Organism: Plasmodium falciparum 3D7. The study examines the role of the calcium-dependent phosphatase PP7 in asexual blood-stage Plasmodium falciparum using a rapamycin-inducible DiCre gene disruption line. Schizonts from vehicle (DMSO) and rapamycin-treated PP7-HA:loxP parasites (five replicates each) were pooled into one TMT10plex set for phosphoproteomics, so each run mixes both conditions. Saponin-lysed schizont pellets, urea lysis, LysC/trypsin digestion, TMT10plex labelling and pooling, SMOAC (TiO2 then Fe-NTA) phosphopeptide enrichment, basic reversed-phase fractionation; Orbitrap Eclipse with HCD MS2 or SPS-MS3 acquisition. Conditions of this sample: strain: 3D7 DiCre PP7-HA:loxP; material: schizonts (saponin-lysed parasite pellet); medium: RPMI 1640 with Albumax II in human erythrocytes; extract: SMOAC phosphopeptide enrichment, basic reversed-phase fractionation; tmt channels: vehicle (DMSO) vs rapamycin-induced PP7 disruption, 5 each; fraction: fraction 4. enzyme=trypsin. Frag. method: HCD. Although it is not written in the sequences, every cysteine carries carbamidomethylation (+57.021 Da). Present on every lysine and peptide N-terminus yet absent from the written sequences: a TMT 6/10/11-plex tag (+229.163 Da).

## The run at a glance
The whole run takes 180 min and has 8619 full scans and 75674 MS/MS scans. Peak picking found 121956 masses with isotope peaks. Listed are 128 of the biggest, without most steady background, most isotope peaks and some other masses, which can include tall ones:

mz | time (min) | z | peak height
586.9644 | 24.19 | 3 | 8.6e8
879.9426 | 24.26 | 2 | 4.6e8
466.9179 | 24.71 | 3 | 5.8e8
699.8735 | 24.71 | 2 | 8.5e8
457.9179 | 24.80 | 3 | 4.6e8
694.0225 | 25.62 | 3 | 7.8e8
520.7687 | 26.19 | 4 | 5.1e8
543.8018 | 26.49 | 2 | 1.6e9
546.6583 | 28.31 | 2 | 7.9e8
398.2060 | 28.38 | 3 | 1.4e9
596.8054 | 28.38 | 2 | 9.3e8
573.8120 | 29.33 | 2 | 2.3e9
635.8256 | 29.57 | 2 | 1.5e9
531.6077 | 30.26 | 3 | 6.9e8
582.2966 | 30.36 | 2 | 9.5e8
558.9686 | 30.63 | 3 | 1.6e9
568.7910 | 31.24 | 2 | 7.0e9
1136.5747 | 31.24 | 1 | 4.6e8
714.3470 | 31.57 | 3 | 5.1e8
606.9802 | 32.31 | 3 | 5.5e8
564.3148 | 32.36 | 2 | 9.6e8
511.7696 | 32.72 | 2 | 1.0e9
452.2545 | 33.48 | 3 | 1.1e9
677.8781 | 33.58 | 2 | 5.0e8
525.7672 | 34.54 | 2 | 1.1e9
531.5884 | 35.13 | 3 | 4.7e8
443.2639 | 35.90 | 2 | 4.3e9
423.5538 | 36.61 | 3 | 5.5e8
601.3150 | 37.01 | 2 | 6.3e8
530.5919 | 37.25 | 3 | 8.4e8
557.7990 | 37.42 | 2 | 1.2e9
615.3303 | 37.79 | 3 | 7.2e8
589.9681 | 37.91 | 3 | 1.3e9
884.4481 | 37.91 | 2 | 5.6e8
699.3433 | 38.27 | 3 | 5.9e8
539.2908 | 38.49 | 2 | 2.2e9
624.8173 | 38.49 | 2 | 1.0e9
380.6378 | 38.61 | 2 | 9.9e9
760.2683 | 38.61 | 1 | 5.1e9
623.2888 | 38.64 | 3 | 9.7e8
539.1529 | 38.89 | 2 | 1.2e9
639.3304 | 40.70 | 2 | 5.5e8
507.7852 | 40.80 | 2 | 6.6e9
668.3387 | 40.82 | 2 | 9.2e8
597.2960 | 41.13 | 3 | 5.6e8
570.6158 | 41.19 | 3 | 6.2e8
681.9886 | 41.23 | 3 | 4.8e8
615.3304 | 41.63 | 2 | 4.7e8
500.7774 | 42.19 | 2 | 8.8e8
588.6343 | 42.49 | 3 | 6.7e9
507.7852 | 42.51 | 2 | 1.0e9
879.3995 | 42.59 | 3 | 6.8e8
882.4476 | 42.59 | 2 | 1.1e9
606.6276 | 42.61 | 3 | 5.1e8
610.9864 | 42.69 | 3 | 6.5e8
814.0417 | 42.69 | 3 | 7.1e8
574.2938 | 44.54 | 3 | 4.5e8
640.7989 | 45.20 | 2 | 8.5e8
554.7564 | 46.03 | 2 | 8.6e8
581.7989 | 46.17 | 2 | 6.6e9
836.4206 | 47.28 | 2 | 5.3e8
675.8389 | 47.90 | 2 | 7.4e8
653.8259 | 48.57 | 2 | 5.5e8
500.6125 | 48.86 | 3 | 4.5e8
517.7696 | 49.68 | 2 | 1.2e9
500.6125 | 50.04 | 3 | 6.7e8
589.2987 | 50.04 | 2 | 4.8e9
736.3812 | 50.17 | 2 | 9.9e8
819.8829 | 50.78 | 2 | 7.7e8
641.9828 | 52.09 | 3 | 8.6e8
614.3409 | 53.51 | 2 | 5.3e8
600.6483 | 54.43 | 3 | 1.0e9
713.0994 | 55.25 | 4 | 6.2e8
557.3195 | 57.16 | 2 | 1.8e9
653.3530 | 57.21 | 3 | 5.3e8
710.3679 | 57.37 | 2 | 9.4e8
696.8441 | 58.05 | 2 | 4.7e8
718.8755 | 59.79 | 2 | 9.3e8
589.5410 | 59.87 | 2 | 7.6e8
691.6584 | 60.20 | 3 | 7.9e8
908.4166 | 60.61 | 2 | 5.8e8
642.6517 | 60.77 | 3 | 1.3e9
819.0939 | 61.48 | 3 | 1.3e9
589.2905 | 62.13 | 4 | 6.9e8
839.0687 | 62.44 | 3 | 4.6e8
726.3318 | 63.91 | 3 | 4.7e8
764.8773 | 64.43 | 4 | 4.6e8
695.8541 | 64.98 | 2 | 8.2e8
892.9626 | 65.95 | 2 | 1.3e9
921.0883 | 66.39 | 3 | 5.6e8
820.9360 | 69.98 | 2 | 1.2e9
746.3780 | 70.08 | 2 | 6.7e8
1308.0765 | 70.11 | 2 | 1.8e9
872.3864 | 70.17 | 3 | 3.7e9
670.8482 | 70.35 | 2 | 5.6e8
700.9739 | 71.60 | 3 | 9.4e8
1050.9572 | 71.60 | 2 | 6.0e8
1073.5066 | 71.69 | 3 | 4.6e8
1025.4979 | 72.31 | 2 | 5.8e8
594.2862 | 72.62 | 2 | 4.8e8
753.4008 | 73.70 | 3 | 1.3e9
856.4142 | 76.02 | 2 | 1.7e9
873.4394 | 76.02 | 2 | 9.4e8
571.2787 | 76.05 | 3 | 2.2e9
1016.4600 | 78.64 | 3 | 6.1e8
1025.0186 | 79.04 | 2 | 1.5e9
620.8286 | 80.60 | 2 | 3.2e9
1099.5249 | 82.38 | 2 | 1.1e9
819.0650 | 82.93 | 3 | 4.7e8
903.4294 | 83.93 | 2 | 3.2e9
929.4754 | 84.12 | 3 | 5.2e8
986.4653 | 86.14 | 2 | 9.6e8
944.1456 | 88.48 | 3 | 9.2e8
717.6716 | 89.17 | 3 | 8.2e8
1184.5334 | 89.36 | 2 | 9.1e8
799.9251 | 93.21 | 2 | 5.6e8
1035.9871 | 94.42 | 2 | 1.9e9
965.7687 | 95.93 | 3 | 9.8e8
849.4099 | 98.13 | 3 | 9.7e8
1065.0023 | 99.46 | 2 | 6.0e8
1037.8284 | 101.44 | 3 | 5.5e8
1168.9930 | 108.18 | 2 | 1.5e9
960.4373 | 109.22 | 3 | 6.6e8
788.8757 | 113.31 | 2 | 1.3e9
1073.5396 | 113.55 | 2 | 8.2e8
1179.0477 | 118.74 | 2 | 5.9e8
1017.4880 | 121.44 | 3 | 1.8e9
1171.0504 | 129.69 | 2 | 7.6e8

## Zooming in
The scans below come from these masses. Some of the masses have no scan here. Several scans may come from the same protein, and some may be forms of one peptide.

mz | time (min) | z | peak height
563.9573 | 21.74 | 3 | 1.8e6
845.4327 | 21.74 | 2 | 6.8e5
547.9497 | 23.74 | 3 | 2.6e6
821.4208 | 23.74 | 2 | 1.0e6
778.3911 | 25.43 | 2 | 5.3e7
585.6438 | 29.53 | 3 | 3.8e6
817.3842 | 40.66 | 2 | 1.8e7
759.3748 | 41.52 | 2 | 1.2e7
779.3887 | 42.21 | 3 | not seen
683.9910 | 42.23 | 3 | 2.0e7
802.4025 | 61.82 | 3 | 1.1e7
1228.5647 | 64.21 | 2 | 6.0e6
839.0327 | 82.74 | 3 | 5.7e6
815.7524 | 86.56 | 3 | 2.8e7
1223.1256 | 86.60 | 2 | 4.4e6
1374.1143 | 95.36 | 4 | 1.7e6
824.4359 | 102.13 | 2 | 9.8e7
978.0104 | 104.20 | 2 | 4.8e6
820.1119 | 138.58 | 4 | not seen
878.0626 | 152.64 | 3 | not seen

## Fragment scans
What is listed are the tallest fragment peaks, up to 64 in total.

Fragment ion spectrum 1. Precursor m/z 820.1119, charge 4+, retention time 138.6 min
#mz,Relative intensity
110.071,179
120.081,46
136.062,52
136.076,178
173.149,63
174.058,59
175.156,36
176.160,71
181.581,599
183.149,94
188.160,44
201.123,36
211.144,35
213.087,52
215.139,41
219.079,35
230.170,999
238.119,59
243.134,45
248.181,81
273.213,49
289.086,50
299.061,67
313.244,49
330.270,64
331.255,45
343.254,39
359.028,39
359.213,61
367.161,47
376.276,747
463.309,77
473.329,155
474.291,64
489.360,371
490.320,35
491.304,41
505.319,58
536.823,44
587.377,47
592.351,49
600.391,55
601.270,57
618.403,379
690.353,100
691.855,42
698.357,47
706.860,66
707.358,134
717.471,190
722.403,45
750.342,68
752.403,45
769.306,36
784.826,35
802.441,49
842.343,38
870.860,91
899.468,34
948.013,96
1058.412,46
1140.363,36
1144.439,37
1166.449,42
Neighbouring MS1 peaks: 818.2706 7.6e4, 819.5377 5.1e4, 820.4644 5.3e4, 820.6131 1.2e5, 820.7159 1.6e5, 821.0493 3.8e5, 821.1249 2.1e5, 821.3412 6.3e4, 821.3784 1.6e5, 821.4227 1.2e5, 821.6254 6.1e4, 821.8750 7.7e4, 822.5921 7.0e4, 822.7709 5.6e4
Match: unknown

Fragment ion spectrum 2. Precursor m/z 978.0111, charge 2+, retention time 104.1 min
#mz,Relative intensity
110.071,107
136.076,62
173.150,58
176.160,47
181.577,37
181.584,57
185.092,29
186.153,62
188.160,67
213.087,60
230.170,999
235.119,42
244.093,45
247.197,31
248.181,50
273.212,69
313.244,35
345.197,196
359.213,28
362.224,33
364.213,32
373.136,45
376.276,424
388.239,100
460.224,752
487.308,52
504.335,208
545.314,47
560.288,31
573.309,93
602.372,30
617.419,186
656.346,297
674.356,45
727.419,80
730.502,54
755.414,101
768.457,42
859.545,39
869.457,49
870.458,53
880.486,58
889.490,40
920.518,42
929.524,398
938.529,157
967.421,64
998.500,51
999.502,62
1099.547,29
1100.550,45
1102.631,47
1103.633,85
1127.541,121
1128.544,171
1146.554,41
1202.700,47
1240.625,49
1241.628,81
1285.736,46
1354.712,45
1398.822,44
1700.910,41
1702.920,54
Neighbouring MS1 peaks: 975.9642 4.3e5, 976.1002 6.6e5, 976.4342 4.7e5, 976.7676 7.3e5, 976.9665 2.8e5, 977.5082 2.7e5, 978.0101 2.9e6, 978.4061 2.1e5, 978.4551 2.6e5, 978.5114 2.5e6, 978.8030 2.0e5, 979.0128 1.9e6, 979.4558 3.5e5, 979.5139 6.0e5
Match: DDIT[Phospho]VNEEILQK
Confidence in the match: near certain, 99%
Annotated peaks: 376.276 is y1, 504.335 is y2, 617.419 is y3, 730.502 is y4, 859.545 is y5, 1102.631 is y7, 345.197 is b1, 460.224 is b2, 573.309 is b3, 487.308 is y2-17, 656.346 is b4-98, 755.414 is b5-98, 869.457 is b6-98, 998.500 is b7-98, 1127.541 is b8-98, 1240.625 is b9-98, 545.314 is a3, 244.093 is int NE, 373.136 is int NEE, 230.170 is whole tag, 870.458 is b6-98 13C, 999.502 is b7-98 13C

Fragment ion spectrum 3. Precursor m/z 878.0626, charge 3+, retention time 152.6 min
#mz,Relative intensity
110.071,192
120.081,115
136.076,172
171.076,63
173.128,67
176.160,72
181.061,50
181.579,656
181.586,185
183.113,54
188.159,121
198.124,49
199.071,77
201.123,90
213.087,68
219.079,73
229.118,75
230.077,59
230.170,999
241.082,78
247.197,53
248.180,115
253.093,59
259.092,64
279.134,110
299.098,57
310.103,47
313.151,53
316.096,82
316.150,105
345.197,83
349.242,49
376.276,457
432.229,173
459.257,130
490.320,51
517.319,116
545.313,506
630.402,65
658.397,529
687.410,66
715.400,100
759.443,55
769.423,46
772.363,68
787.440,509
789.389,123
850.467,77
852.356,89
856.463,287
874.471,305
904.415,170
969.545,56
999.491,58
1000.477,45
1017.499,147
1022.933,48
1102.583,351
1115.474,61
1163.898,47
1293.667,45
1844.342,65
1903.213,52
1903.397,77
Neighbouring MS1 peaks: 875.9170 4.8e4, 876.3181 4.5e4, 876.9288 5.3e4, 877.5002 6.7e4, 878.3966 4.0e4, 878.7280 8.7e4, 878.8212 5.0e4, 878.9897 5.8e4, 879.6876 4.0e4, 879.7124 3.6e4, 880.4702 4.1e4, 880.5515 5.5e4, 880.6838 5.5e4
Match: no confident match

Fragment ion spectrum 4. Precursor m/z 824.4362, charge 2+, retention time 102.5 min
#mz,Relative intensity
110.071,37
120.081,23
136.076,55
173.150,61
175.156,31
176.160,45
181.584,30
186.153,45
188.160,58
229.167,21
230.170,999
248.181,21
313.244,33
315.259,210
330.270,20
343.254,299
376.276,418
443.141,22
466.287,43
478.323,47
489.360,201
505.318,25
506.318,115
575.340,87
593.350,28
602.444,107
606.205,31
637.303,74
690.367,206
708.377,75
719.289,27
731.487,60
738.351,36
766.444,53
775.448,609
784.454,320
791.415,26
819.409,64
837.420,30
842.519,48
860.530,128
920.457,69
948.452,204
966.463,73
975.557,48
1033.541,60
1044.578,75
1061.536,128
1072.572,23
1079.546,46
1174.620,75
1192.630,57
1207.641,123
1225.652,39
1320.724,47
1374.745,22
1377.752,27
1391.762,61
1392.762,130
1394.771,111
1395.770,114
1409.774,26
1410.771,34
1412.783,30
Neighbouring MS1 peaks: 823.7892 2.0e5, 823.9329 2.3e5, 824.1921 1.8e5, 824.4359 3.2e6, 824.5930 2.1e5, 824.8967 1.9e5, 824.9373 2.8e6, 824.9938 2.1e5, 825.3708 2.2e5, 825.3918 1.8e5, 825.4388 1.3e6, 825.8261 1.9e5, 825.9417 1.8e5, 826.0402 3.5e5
Match: LYS[Phospho]DEEIIK
Confidence in the match: near certain, 99%
Annotated peaks: 376.276 is y1, 489.360 is y2, 602.444 is y3, 731.487 is y4, 860.530 is y5, 975.557 is y6, 343.254 is b1, 506.318 is b2, 842.519 is y5-18, 1044.578 is y7-98, 1207.641 is y8-98, 575.340 is b3-98, 690.367 is b4-98, 819.409 is b5-98, 948.452 is b6-98, 1061.536 is b7-98, 1174.620 is b8-98, 315.259 is a1, 478.323 is a2, 775.448 is prec-98^2+, 136.076 is imm. Y, 230.170 is whole tag

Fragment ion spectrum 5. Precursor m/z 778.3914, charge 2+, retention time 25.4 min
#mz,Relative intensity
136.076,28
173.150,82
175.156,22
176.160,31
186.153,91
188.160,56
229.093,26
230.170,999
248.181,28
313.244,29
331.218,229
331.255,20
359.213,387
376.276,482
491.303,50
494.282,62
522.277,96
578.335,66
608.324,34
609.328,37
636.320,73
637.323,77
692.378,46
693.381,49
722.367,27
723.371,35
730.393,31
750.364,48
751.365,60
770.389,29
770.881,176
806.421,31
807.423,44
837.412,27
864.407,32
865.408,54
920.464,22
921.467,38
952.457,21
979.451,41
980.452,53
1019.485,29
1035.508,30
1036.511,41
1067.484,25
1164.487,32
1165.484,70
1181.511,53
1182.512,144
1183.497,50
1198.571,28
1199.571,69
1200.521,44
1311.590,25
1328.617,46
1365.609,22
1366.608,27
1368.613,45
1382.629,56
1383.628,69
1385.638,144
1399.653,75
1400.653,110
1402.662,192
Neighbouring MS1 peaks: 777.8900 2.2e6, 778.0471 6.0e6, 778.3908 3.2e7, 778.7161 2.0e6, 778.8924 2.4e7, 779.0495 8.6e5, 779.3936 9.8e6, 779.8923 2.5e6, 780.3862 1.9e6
Match: EYNNNNSDK
Confidence in the match: near certain, 99%
Annotated peaks: 376.276 is y1, 491.303 is y2, 578.335 is y3, 692.378 is y4, 806.421 is y5, 920.464 is y6, 359.213 is b1, 522.277 is b2, 636.320 is b3, 750.364 is b4, 864.407 is b5, 331.218 is a1, 494.282 is a2, 608.324 is a3, 722.367 is a4, 136.076 is imm. Y, 230.170 is whole tag

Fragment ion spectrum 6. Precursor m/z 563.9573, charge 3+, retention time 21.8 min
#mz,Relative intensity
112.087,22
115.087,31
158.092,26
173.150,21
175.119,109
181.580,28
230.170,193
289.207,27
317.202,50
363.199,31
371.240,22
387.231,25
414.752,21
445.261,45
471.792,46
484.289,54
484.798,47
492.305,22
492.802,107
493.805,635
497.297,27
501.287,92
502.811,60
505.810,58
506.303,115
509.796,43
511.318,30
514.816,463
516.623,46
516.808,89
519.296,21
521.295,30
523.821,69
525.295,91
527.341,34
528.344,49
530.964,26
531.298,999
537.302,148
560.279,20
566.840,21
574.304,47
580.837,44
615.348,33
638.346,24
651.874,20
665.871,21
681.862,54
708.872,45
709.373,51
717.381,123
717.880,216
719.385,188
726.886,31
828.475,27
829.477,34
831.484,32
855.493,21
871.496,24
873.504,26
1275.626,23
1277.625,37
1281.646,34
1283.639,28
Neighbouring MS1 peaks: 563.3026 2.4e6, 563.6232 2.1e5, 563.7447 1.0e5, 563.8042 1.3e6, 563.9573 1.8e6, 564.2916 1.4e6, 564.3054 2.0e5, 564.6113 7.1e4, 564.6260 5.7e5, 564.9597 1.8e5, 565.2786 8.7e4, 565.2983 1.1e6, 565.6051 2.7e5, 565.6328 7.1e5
Match: SQETKQS[Phospho]TSR
Confidence in the match: near certain, 98%
Annotated peaks: 175.119 is y1, 363.199 is y3, 317.202 is b1, 445.261 is b2, 574.304 is b3, 516.808 is b5^2+, 580.837 is b6^2+, 158.092 is y1-17, 560.279 is y5-98, 509.796 is y7-98^2+, 638.346 is y9-98^2+, 615.348 is b7-98^2+, 665.871 is b8-98^2+, 289.207 is a1, 531.298 is prec-98^3+, 112.087 is imm. R-17, 230.170 is whole tag

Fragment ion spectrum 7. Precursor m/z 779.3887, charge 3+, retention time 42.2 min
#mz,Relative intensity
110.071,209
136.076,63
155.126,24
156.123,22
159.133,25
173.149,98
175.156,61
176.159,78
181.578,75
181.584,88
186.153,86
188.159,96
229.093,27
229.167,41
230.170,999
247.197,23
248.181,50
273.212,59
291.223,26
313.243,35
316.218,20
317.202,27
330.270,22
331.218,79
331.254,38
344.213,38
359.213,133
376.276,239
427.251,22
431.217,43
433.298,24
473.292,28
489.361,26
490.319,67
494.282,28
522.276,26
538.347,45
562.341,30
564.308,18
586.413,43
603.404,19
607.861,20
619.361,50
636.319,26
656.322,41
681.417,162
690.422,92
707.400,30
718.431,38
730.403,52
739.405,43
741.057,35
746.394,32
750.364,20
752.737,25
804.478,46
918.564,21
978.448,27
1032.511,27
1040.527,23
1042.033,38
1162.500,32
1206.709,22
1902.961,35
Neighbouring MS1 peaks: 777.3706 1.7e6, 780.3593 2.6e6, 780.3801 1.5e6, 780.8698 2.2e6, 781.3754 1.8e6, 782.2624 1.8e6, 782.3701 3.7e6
Match: EYNNNNS[Phospho]DKVENK isolated at M+1
Confidence in the match: near certain, 99%
Annotated peaks: 376.276 is y1, 490.319 is y2, 619.361 is y3, 718.431 is y4, 538.347 is y5^2+, 359.213 is b1, 522.276 is b2, 636.319 is b3, 750.364 is b4, 978.448 is b6, 473.292 is y2-17, 1162.500 is b8-98, 331.218 is a1, 494.282 is a2, 746.394 is prec-98^3+, 136.076 is imm. Y, 230.170 is whole tag

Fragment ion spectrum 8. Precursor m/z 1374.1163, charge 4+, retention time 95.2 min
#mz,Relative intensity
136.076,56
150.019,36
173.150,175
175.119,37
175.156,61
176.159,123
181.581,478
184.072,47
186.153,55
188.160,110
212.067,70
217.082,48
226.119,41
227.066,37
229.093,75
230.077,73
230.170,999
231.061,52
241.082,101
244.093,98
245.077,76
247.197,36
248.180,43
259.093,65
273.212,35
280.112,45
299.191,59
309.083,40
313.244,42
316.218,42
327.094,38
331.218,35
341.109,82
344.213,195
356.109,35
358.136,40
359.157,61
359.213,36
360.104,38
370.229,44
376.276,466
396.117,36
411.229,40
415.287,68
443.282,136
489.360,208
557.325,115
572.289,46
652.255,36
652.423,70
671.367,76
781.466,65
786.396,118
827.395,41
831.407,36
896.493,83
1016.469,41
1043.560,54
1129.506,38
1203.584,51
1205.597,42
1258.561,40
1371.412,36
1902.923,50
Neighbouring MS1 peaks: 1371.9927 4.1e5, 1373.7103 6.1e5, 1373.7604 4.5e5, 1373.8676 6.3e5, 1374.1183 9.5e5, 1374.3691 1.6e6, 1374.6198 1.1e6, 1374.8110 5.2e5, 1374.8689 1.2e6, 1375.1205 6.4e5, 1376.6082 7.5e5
Match: no confident match

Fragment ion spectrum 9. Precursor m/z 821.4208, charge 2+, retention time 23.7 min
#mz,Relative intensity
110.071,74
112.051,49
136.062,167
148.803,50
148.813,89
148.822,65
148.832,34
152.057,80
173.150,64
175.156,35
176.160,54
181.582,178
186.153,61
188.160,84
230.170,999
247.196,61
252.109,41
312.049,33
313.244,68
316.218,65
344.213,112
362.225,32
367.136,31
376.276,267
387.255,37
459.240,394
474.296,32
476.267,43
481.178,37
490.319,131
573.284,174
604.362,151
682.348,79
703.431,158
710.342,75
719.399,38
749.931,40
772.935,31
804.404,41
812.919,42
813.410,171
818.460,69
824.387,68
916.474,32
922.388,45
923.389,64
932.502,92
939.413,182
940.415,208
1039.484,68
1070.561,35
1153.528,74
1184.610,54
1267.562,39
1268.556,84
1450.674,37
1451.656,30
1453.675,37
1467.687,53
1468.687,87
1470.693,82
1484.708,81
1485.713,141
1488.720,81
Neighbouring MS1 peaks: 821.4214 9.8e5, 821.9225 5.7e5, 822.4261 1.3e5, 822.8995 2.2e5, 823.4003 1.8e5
Match: NDNHNDVNNK
Confidence in the match: near certain, 99%
Annotated peaks: 376.276 is y1, 490.319 is y2, 604.362 is y3, 703.431 is y4, 818.460 is y5, 932.502 is y6, 344.213 is b1, 459.240 is b2, 573.284 is b3, 710.342 is b4, 824.387 is b5, 939.413 is b6, 922.388 is b6-17, 316.218 is a1, 682.348 is a4, 367.136 is int DNH, 481.178 is int DNHN, 110.071 is imm. H, 230.170 is whole tag, 940.415 is b6 13C

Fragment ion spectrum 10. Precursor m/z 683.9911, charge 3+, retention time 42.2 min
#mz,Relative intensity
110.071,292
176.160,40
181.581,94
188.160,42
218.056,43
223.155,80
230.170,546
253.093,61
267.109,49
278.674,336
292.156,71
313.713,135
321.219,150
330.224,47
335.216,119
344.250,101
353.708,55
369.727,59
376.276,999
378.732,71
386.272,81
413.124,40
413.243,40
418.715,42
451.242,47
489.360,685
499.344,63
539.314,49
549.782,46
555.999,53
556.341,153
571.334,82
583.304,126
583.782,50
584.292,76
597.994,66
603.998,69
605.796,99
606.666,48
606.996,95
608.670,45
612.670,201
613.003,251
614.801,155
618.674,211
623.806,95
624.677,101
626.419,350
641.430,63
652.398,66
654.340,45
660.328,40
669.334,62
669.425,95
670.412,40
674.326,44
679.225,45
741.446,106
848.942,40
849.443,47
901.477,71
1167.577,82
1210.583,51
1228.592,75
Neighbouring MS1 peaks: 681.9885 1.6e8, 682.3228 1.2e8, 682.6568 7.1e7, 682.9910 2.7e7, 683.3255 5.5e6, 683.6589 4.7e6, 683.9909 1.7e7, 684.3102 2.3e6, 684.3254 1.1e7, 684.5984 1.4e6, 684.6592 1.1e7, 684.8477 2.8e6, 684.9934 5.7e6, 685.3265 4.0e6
Match: RTS[Phospho]ISS[Phospho]QCDHIK
Confidence in the match: toss-up, 55%
Could also be: RTS[Phospho]IS[Phospho]SQCDHIK - long shot, 20%; RT[Phospho]SISS[Phospho]QCDHIK - long shot, 15%; RT[Phospho]SIS[Phospho]SQCDHIK - long shot, 5%
Too few site-determining ions to place the modification firmly.
Annotated peaks for the leading candidate: 376.276 is y1, 489.360 is y2, 626.419 is y3, 313.713 is y3^2+, 741.446 is y4, 901.477 is y5, 451.242 is y5^2+, 386.272 is b1, 549.782 is y7-98^2+, 556.341 is b3-98, 278.674 is b3-98^2+, 669.425 is b4-98, 335.216 is b4-98^2+, 378.732 is b5-98^2+, 418.715 is b5-18^2+, 253.093 is int DH, 413.124 is int CDH, 110.071 is imm. H, 230.170 is whole tag

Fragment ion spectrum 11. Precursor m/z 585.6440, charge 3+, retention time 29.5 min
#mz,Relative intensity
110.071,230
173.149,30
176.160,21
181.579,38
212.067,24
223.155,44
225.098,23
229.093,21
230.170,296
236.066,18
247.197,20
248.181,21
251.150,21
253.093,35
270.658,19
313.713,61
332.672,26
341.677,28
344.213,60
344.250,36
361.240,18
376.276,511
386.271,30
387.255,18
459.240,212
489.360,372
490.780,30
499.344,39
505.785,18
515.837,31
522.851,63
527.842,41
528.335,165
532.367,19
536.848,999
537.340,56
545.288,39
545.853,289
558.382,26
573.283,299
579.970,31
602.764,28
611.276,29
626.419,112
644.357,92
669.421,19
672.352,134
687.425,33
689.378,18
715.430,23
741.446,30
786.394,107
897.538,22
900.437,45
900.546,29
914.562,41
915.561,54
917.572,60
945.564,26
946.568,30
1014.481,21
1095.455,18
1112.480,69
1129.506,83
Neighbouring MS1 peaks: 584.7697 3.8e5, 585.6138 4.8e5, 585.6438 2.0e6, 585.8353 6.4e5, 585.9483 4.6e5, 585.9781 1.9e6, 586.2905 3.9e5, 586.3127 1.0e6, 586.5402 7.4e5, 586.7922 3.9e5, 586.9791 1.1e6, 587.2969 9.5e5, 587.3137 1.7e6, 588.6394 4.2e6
Match: NDNVNNNDHIK
Confidence in the match: near certain, 99%
Annotated peaks: 376.276 is y1, 489.360 is y2, 626.419 is y3, 313.713 is y3^2+, 741.446 is y4, 344.213 is b1, 459.240 is b2, 573.283 is b3, 672.352 is b4, 786.394 is b5, 900.437 is b6, 1014.481 is b7, 1129.506 is b8, 1112.480 is b8-17, 545.288 is a3, 644.357 is a4, 579.970 is prec-17^3+, 223.155 is int HI-28, 225.098 is int DH-28, 229.093 is int NN, 251.150 is int HI, 253.093 is int DH, 110.071 is imm. H, 230.170 is whole tag

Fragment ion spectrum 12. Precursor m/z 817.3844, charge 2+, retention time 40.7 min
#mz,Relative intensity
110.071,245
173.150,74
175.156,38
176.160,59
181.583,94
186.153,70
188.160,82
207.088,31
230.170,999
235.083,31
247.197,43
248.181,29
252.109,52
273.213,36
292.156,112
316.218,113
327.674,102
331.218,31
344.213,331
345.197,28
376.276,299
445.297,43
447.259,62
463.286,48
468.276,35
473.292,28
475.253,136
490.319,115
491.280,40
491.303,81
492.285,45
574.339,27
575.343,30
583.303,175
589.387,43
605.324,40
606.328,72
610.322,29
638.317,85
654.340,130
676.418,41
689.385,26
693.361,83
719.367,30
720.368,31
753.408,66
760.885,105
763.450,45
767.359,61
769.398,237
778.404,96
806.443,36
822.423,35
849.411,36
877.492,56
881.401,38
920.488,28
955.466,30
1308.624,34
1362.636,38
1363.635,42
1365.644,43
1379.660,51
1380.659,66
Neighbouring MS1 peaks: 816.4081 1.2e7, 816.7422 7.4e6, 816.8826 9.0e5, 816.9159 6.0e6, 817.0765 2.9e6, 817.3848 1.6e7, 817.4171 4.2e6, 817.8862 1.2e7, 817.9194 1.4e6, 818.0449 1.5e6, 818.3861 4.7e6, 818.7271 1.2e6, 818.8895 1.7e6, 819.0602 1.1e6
Match: NFNNENES[Phospho]K
Confidence in the match: near certain, 99%
Annotated peaks: 376.276 is y1, 344.213 is b1, 491.280 is b2, 605.324 is b3, 719.367 is b4, 445.297 is y2-98, 574.339 is y3-98, 316.218 is a1, 463.286 is a2, 230.170 is whole tag
Probable second peptide in the scan: NMYENNGDNNHNISDDK [z=3] - 475.253 is b2, 491.303 is y2, 606.328 is y3, 638.317 is b3, 693.361 is y4, 767.359 is b4, 806.443 is y5, 881.401 is b5, 920.488 is y6

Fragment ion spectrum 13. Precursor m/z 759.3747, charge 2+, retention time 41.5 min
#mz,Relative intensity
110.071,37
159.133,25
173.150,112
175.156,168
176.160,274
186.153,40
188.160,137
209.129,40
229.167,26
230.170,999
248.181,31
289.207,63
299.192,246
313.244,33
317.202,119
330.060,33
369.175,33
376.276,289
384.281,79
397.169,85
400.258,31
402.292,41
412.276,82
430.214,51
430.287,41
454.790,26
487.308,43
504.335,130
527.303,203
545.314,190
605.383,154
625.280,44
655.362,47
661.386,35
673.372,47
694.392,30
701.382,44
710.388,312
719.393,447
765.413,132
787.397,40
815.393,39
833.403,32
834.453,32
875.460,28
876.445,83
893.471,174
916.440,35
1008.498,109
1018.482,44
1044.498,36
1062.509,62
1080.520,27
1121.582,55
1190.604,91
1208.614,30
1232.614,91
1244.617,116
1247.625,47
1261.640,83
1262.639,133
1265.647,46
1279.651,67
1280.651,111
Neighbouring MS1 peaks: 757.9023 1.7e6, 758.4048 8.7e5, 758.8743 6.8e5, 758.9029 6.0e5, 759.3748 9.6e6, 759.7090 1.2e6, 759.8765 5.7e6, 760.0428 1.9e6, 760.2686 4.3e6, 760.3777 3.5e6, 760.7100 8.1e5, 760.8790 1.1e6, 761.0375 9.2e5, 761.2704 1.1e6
Match: S[Phospho]IDQCTQK
Confidence in the match: near certain, 99%
Annotated peaks: 376.276 is y1, 504.335 is y2, 605.383 is y3, 765.413 is y4, 893.471 is y5, 1008.498 is y6, 1121.582 is y7, 397.169 is b1, 625.280 is b3, 487.308 is y2-17, 875.460 is y5-18, 876.445 is y5-17, 412.276 is b2-98, 527.303 is b3-98, 655.362 is b4-98, 815.393 is b5-98, 916.440 is b6-98, 1044.498 is b7-98, 369.175 is a1, 710.388 is prec-98^2+, 230.170 is whole tag

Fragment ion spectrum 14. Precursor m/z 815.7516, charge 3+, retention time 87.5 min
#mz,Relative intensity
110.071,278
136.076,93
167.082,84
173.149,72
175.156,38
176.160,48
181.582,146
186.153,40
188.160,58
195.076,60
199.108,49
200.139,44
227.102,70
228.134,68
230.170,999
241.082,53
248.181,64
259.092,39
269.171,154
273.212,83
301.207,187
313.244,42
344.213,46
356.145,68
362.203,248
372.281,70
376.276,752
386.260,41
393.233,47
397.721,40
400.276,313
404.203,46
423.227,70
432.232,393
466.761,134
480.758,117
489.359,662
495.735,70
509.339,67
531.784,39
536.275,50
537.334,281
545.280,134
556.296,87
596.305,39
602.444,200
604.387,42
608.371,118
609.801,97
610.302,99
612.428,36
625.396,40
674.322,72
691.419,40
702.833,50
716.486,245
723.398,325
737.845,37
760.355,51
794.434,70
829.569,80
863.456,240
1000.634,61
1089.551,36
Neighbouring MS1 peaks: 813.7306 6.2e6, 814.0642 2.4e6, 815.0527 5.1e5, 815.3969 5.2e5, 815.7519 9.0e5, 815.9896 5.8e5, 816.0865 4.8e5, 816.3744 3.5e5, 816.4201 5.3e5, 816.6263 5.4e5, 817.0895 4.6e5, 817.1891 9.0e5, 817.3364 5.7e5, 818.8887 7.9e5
Match: AVHADAS[Phospho]PEEEGNLNILK
Confidence in the match: near certain, 99%
Annotated peaks: 376.276 is y1, 489.359 is y2, 602.444 is y3, 716.486 is y4, 829.569 is y5, 1000.634 is y7, 301.207 is b1, 400.276 is b2, 537.334 is b3, 269.171 is b3^2+, 608.371 is b4, 723.398 is b5, 362.203 is b5^2+, 794.434 is b6, 397.721 is b6^2+, 863.456 is b7-98, 432.232 is b7-98^2+, 480.758 is b8-98^2+, 1089.551 is b9-98, 545.280 is b9-98^2+, 609.801 is b10-98^2+, 674.322 is b11-98^2+, 702.833 is b12-98^2+, 273.212 is a1, 372.281 is a2, 509.339 is a3, 199.108 is int PE-28, 200.139 is int NL-28, 227.102 is int PE, 228.134 is int NL, 241.082 is int EE-18, 259.092 is int EE, 356.145 is int PEE, 110.071 is imm. H, 230.170 is whole tag, 610.302 is b10-98^2+ 13C

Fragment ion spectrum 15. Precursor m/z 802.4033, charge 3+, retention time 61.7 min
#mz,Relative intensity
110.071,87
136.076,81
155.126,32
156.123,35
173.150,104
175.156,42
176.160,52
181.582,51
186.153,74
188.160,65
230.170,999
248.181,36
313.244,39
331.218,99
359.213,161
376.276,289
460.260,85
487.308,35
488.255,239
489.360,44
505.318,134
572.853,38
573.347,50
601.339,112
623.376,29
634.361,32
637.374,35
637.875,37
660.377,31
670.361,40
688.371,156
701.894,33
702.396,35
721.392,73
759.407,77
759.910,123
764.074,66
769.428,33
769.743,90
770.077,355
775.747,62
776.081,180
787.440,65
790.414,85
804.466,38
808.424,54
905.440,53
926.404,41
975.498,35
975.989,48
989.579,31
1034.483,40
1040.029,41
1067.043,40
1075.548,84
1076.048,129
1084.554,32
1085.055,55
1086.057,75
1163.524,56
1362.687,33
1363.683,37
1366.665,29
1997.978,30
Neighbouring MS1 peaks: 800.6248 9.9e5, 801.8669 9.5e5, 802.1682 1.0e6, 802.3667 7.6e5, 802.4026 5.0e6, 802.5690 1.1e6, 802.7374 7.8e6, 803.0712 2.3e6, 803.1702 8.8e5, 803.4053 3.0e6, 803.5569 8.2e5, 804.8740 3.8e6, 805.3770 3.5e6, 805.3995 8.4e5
Match: EELSVKEEDS[Phospho]SEEK
Confidence in the match: very likely, 95%
Annotated peaks: 376.276 is y1, 505.318 is y2, 634.361 is y3, 721.392 is y4, 359.213 is b1, 488.255 is b2, 601.339 is b3, 688.371 is b4, 787.440 is b5, 572.853 is b6^2+, 637.374 is b7^2+, 701.894 is b8^2+, 759.407 is b9^2+, 487.308 is y2-18, 790.414 is y5-98, 905.440 is y6-98, 1034.483 is y7-98, 1163.524 is y8-98, 670.361 is b4-18, 769.428 is b5-18, 331.218 is a1, 460.260 is a2, 573.347 is a3, 660.377 is a4, 769.743 is prec-98^3+, 230.170 is whole tag, 637.875 is b7^2+ 13C, 702.396 is b8^2+ 13C, 759.910 is b9^2+ 13C

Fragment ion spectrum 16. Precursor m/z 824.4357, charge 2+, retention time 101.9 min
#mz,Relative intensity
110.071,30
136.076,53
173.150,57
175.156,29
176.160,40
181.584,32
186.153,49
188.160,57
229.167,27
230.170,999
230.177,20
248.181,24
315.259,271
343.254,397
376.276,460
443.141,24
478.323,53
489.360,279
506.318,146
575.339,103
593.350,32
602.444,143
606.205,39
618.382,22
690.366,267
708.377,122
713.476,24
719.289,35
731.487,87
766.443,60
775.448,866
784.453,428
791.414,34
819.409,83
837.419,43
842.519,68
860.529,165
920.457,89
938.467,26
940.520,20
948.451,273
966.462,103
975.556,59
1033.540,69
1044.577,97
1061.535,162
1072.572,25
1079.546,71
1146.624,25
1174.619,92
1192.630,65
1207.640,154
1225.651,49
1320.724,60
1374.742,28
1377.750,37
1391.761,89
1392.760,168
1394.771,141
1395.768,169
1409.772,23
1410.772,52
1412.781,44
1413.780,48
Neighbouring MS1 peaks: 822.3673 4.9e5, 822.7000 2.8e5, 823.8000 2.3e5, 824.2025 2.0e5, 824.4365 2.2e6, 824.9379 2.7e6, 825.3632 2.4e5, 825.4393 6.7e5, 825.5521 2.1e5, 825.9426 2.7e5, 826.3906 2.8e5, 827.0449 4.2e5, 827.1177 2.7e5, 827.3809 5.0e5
The same precursor as scan 4. Recurring here: that scan's b1, b2, y1, y2, y3, y4, y5 and y6.
Match: LYS[Phospho]DEEIIK
Confidence in the match: near certain, 99%
Annotated peaks: 376.276 is y1, 489.360 is y2, 602.444 is y3, 731.487 is y4, 860.529 is y5, 975.556 is y6, 343.254 is b1, 506.318 is b2, 713.476 is y4-18, 842.519 is y5-18, 1044.577 is y7-98, 1207.640 is y8-98, 575.339 is b3-98, 690.366 is b4-98, 819.409 is b5-98, 948.451 is b6-98, 1061.535 is b7-98, 1174.619 is b8-98, 315.259 is a1, 478.323 is a2, 775.448 is prec-98^2+, 136.076 is imm. Y, 230.170 is whole tag

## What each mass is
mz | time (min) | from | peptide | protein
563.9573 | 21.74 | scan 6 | SQETKQS[Phospho]TSR | THO complex subunit 2, putative (Q8I4T6)
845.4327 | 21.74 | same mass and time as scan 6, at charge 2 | SQETKQS[Phospho]TSR | THO complex subunit 2, putative (Q8I4T6)
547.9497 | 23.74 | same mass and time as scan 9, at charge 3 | NDNHNDVNNK | THO complex subunit 2, putative (Q8I4T6)
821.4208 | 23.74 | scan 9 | NDNHNDVNNK | THO complex subunit 2, putative (Q8I4T6)
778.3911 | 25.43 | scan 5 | EYNNNNSDK | asparagine--tRNA ligase (O96198)
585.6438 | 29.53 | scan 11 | NDNVNNNDHIK | THO complex subunit 2, putative (Q8I4T6)
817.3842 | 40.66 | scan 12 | NFNNENES[Phospho]K | THO complex subunit 2, putative (Q8I4T6)
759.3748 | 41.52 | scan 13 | S[Phospho]IDQCTQK | THO complex subunit 2, putative (Q8I4T6)
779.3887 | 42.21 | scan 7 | EYNNNNS[Phospho]DKVENK isolated at M+1 | asparagine--tRNA ligase (O96198)
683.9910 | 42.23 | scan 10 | RTS[Phospho]ISS[Phospho]QCDHIK (site uncertain) | THO complex subunit 2, putative (Q8I4T6)
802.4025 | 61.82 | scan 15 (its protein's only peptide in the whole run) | EELSVKEEDS[Phospho]SEEK | RuvB-like helicase (Q8ID85) (rests on one peptide)
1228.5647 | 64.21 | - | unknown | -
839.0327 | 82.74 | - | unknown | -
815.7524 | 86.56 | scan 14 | AVHADAS[Phospho]PEEEGNLNILK | THO complex subunit 2, putative (Q8I4T6)
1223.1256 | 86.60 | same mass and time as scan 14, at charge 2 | AVHADAS[Phospho]PEEEGNLNILK | THO complex subunit 2, putative (Q8I4T6)
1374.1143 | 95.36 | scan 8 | unknown | -
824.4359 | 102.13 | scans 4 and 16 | LYS[Phospho]DEEIIK | THO complex subunit 2, putative (Q8I4T6)
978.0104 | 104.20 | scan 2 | DDIT[Phospho]VNEEILQK | asparagine--tRNA ligase (O96198)
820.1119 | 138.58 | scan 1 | unknown | -
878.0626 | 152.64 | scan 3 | unknown | -

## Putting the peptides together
- Scans 2, 5 and 7: 3 peptides of asparagine--tRNA ligase (PF3D7_0211800, O96198). These scans cover residues 5-16 and 73-85 of its 610 residues.
- Scans 4, 6, 9, 10, 11, 12, 13, 14 and 16: 8 peptides of THO complex subunit 2, putative (PF3D7_1249800, Q8I4T6). These scans cover residues 1203-1211, 1213-1222, 1377-1385, 1396-1403, 1860-1871, 1894-1904, 2328-2345 and 2731-2740 of its 2932 residues.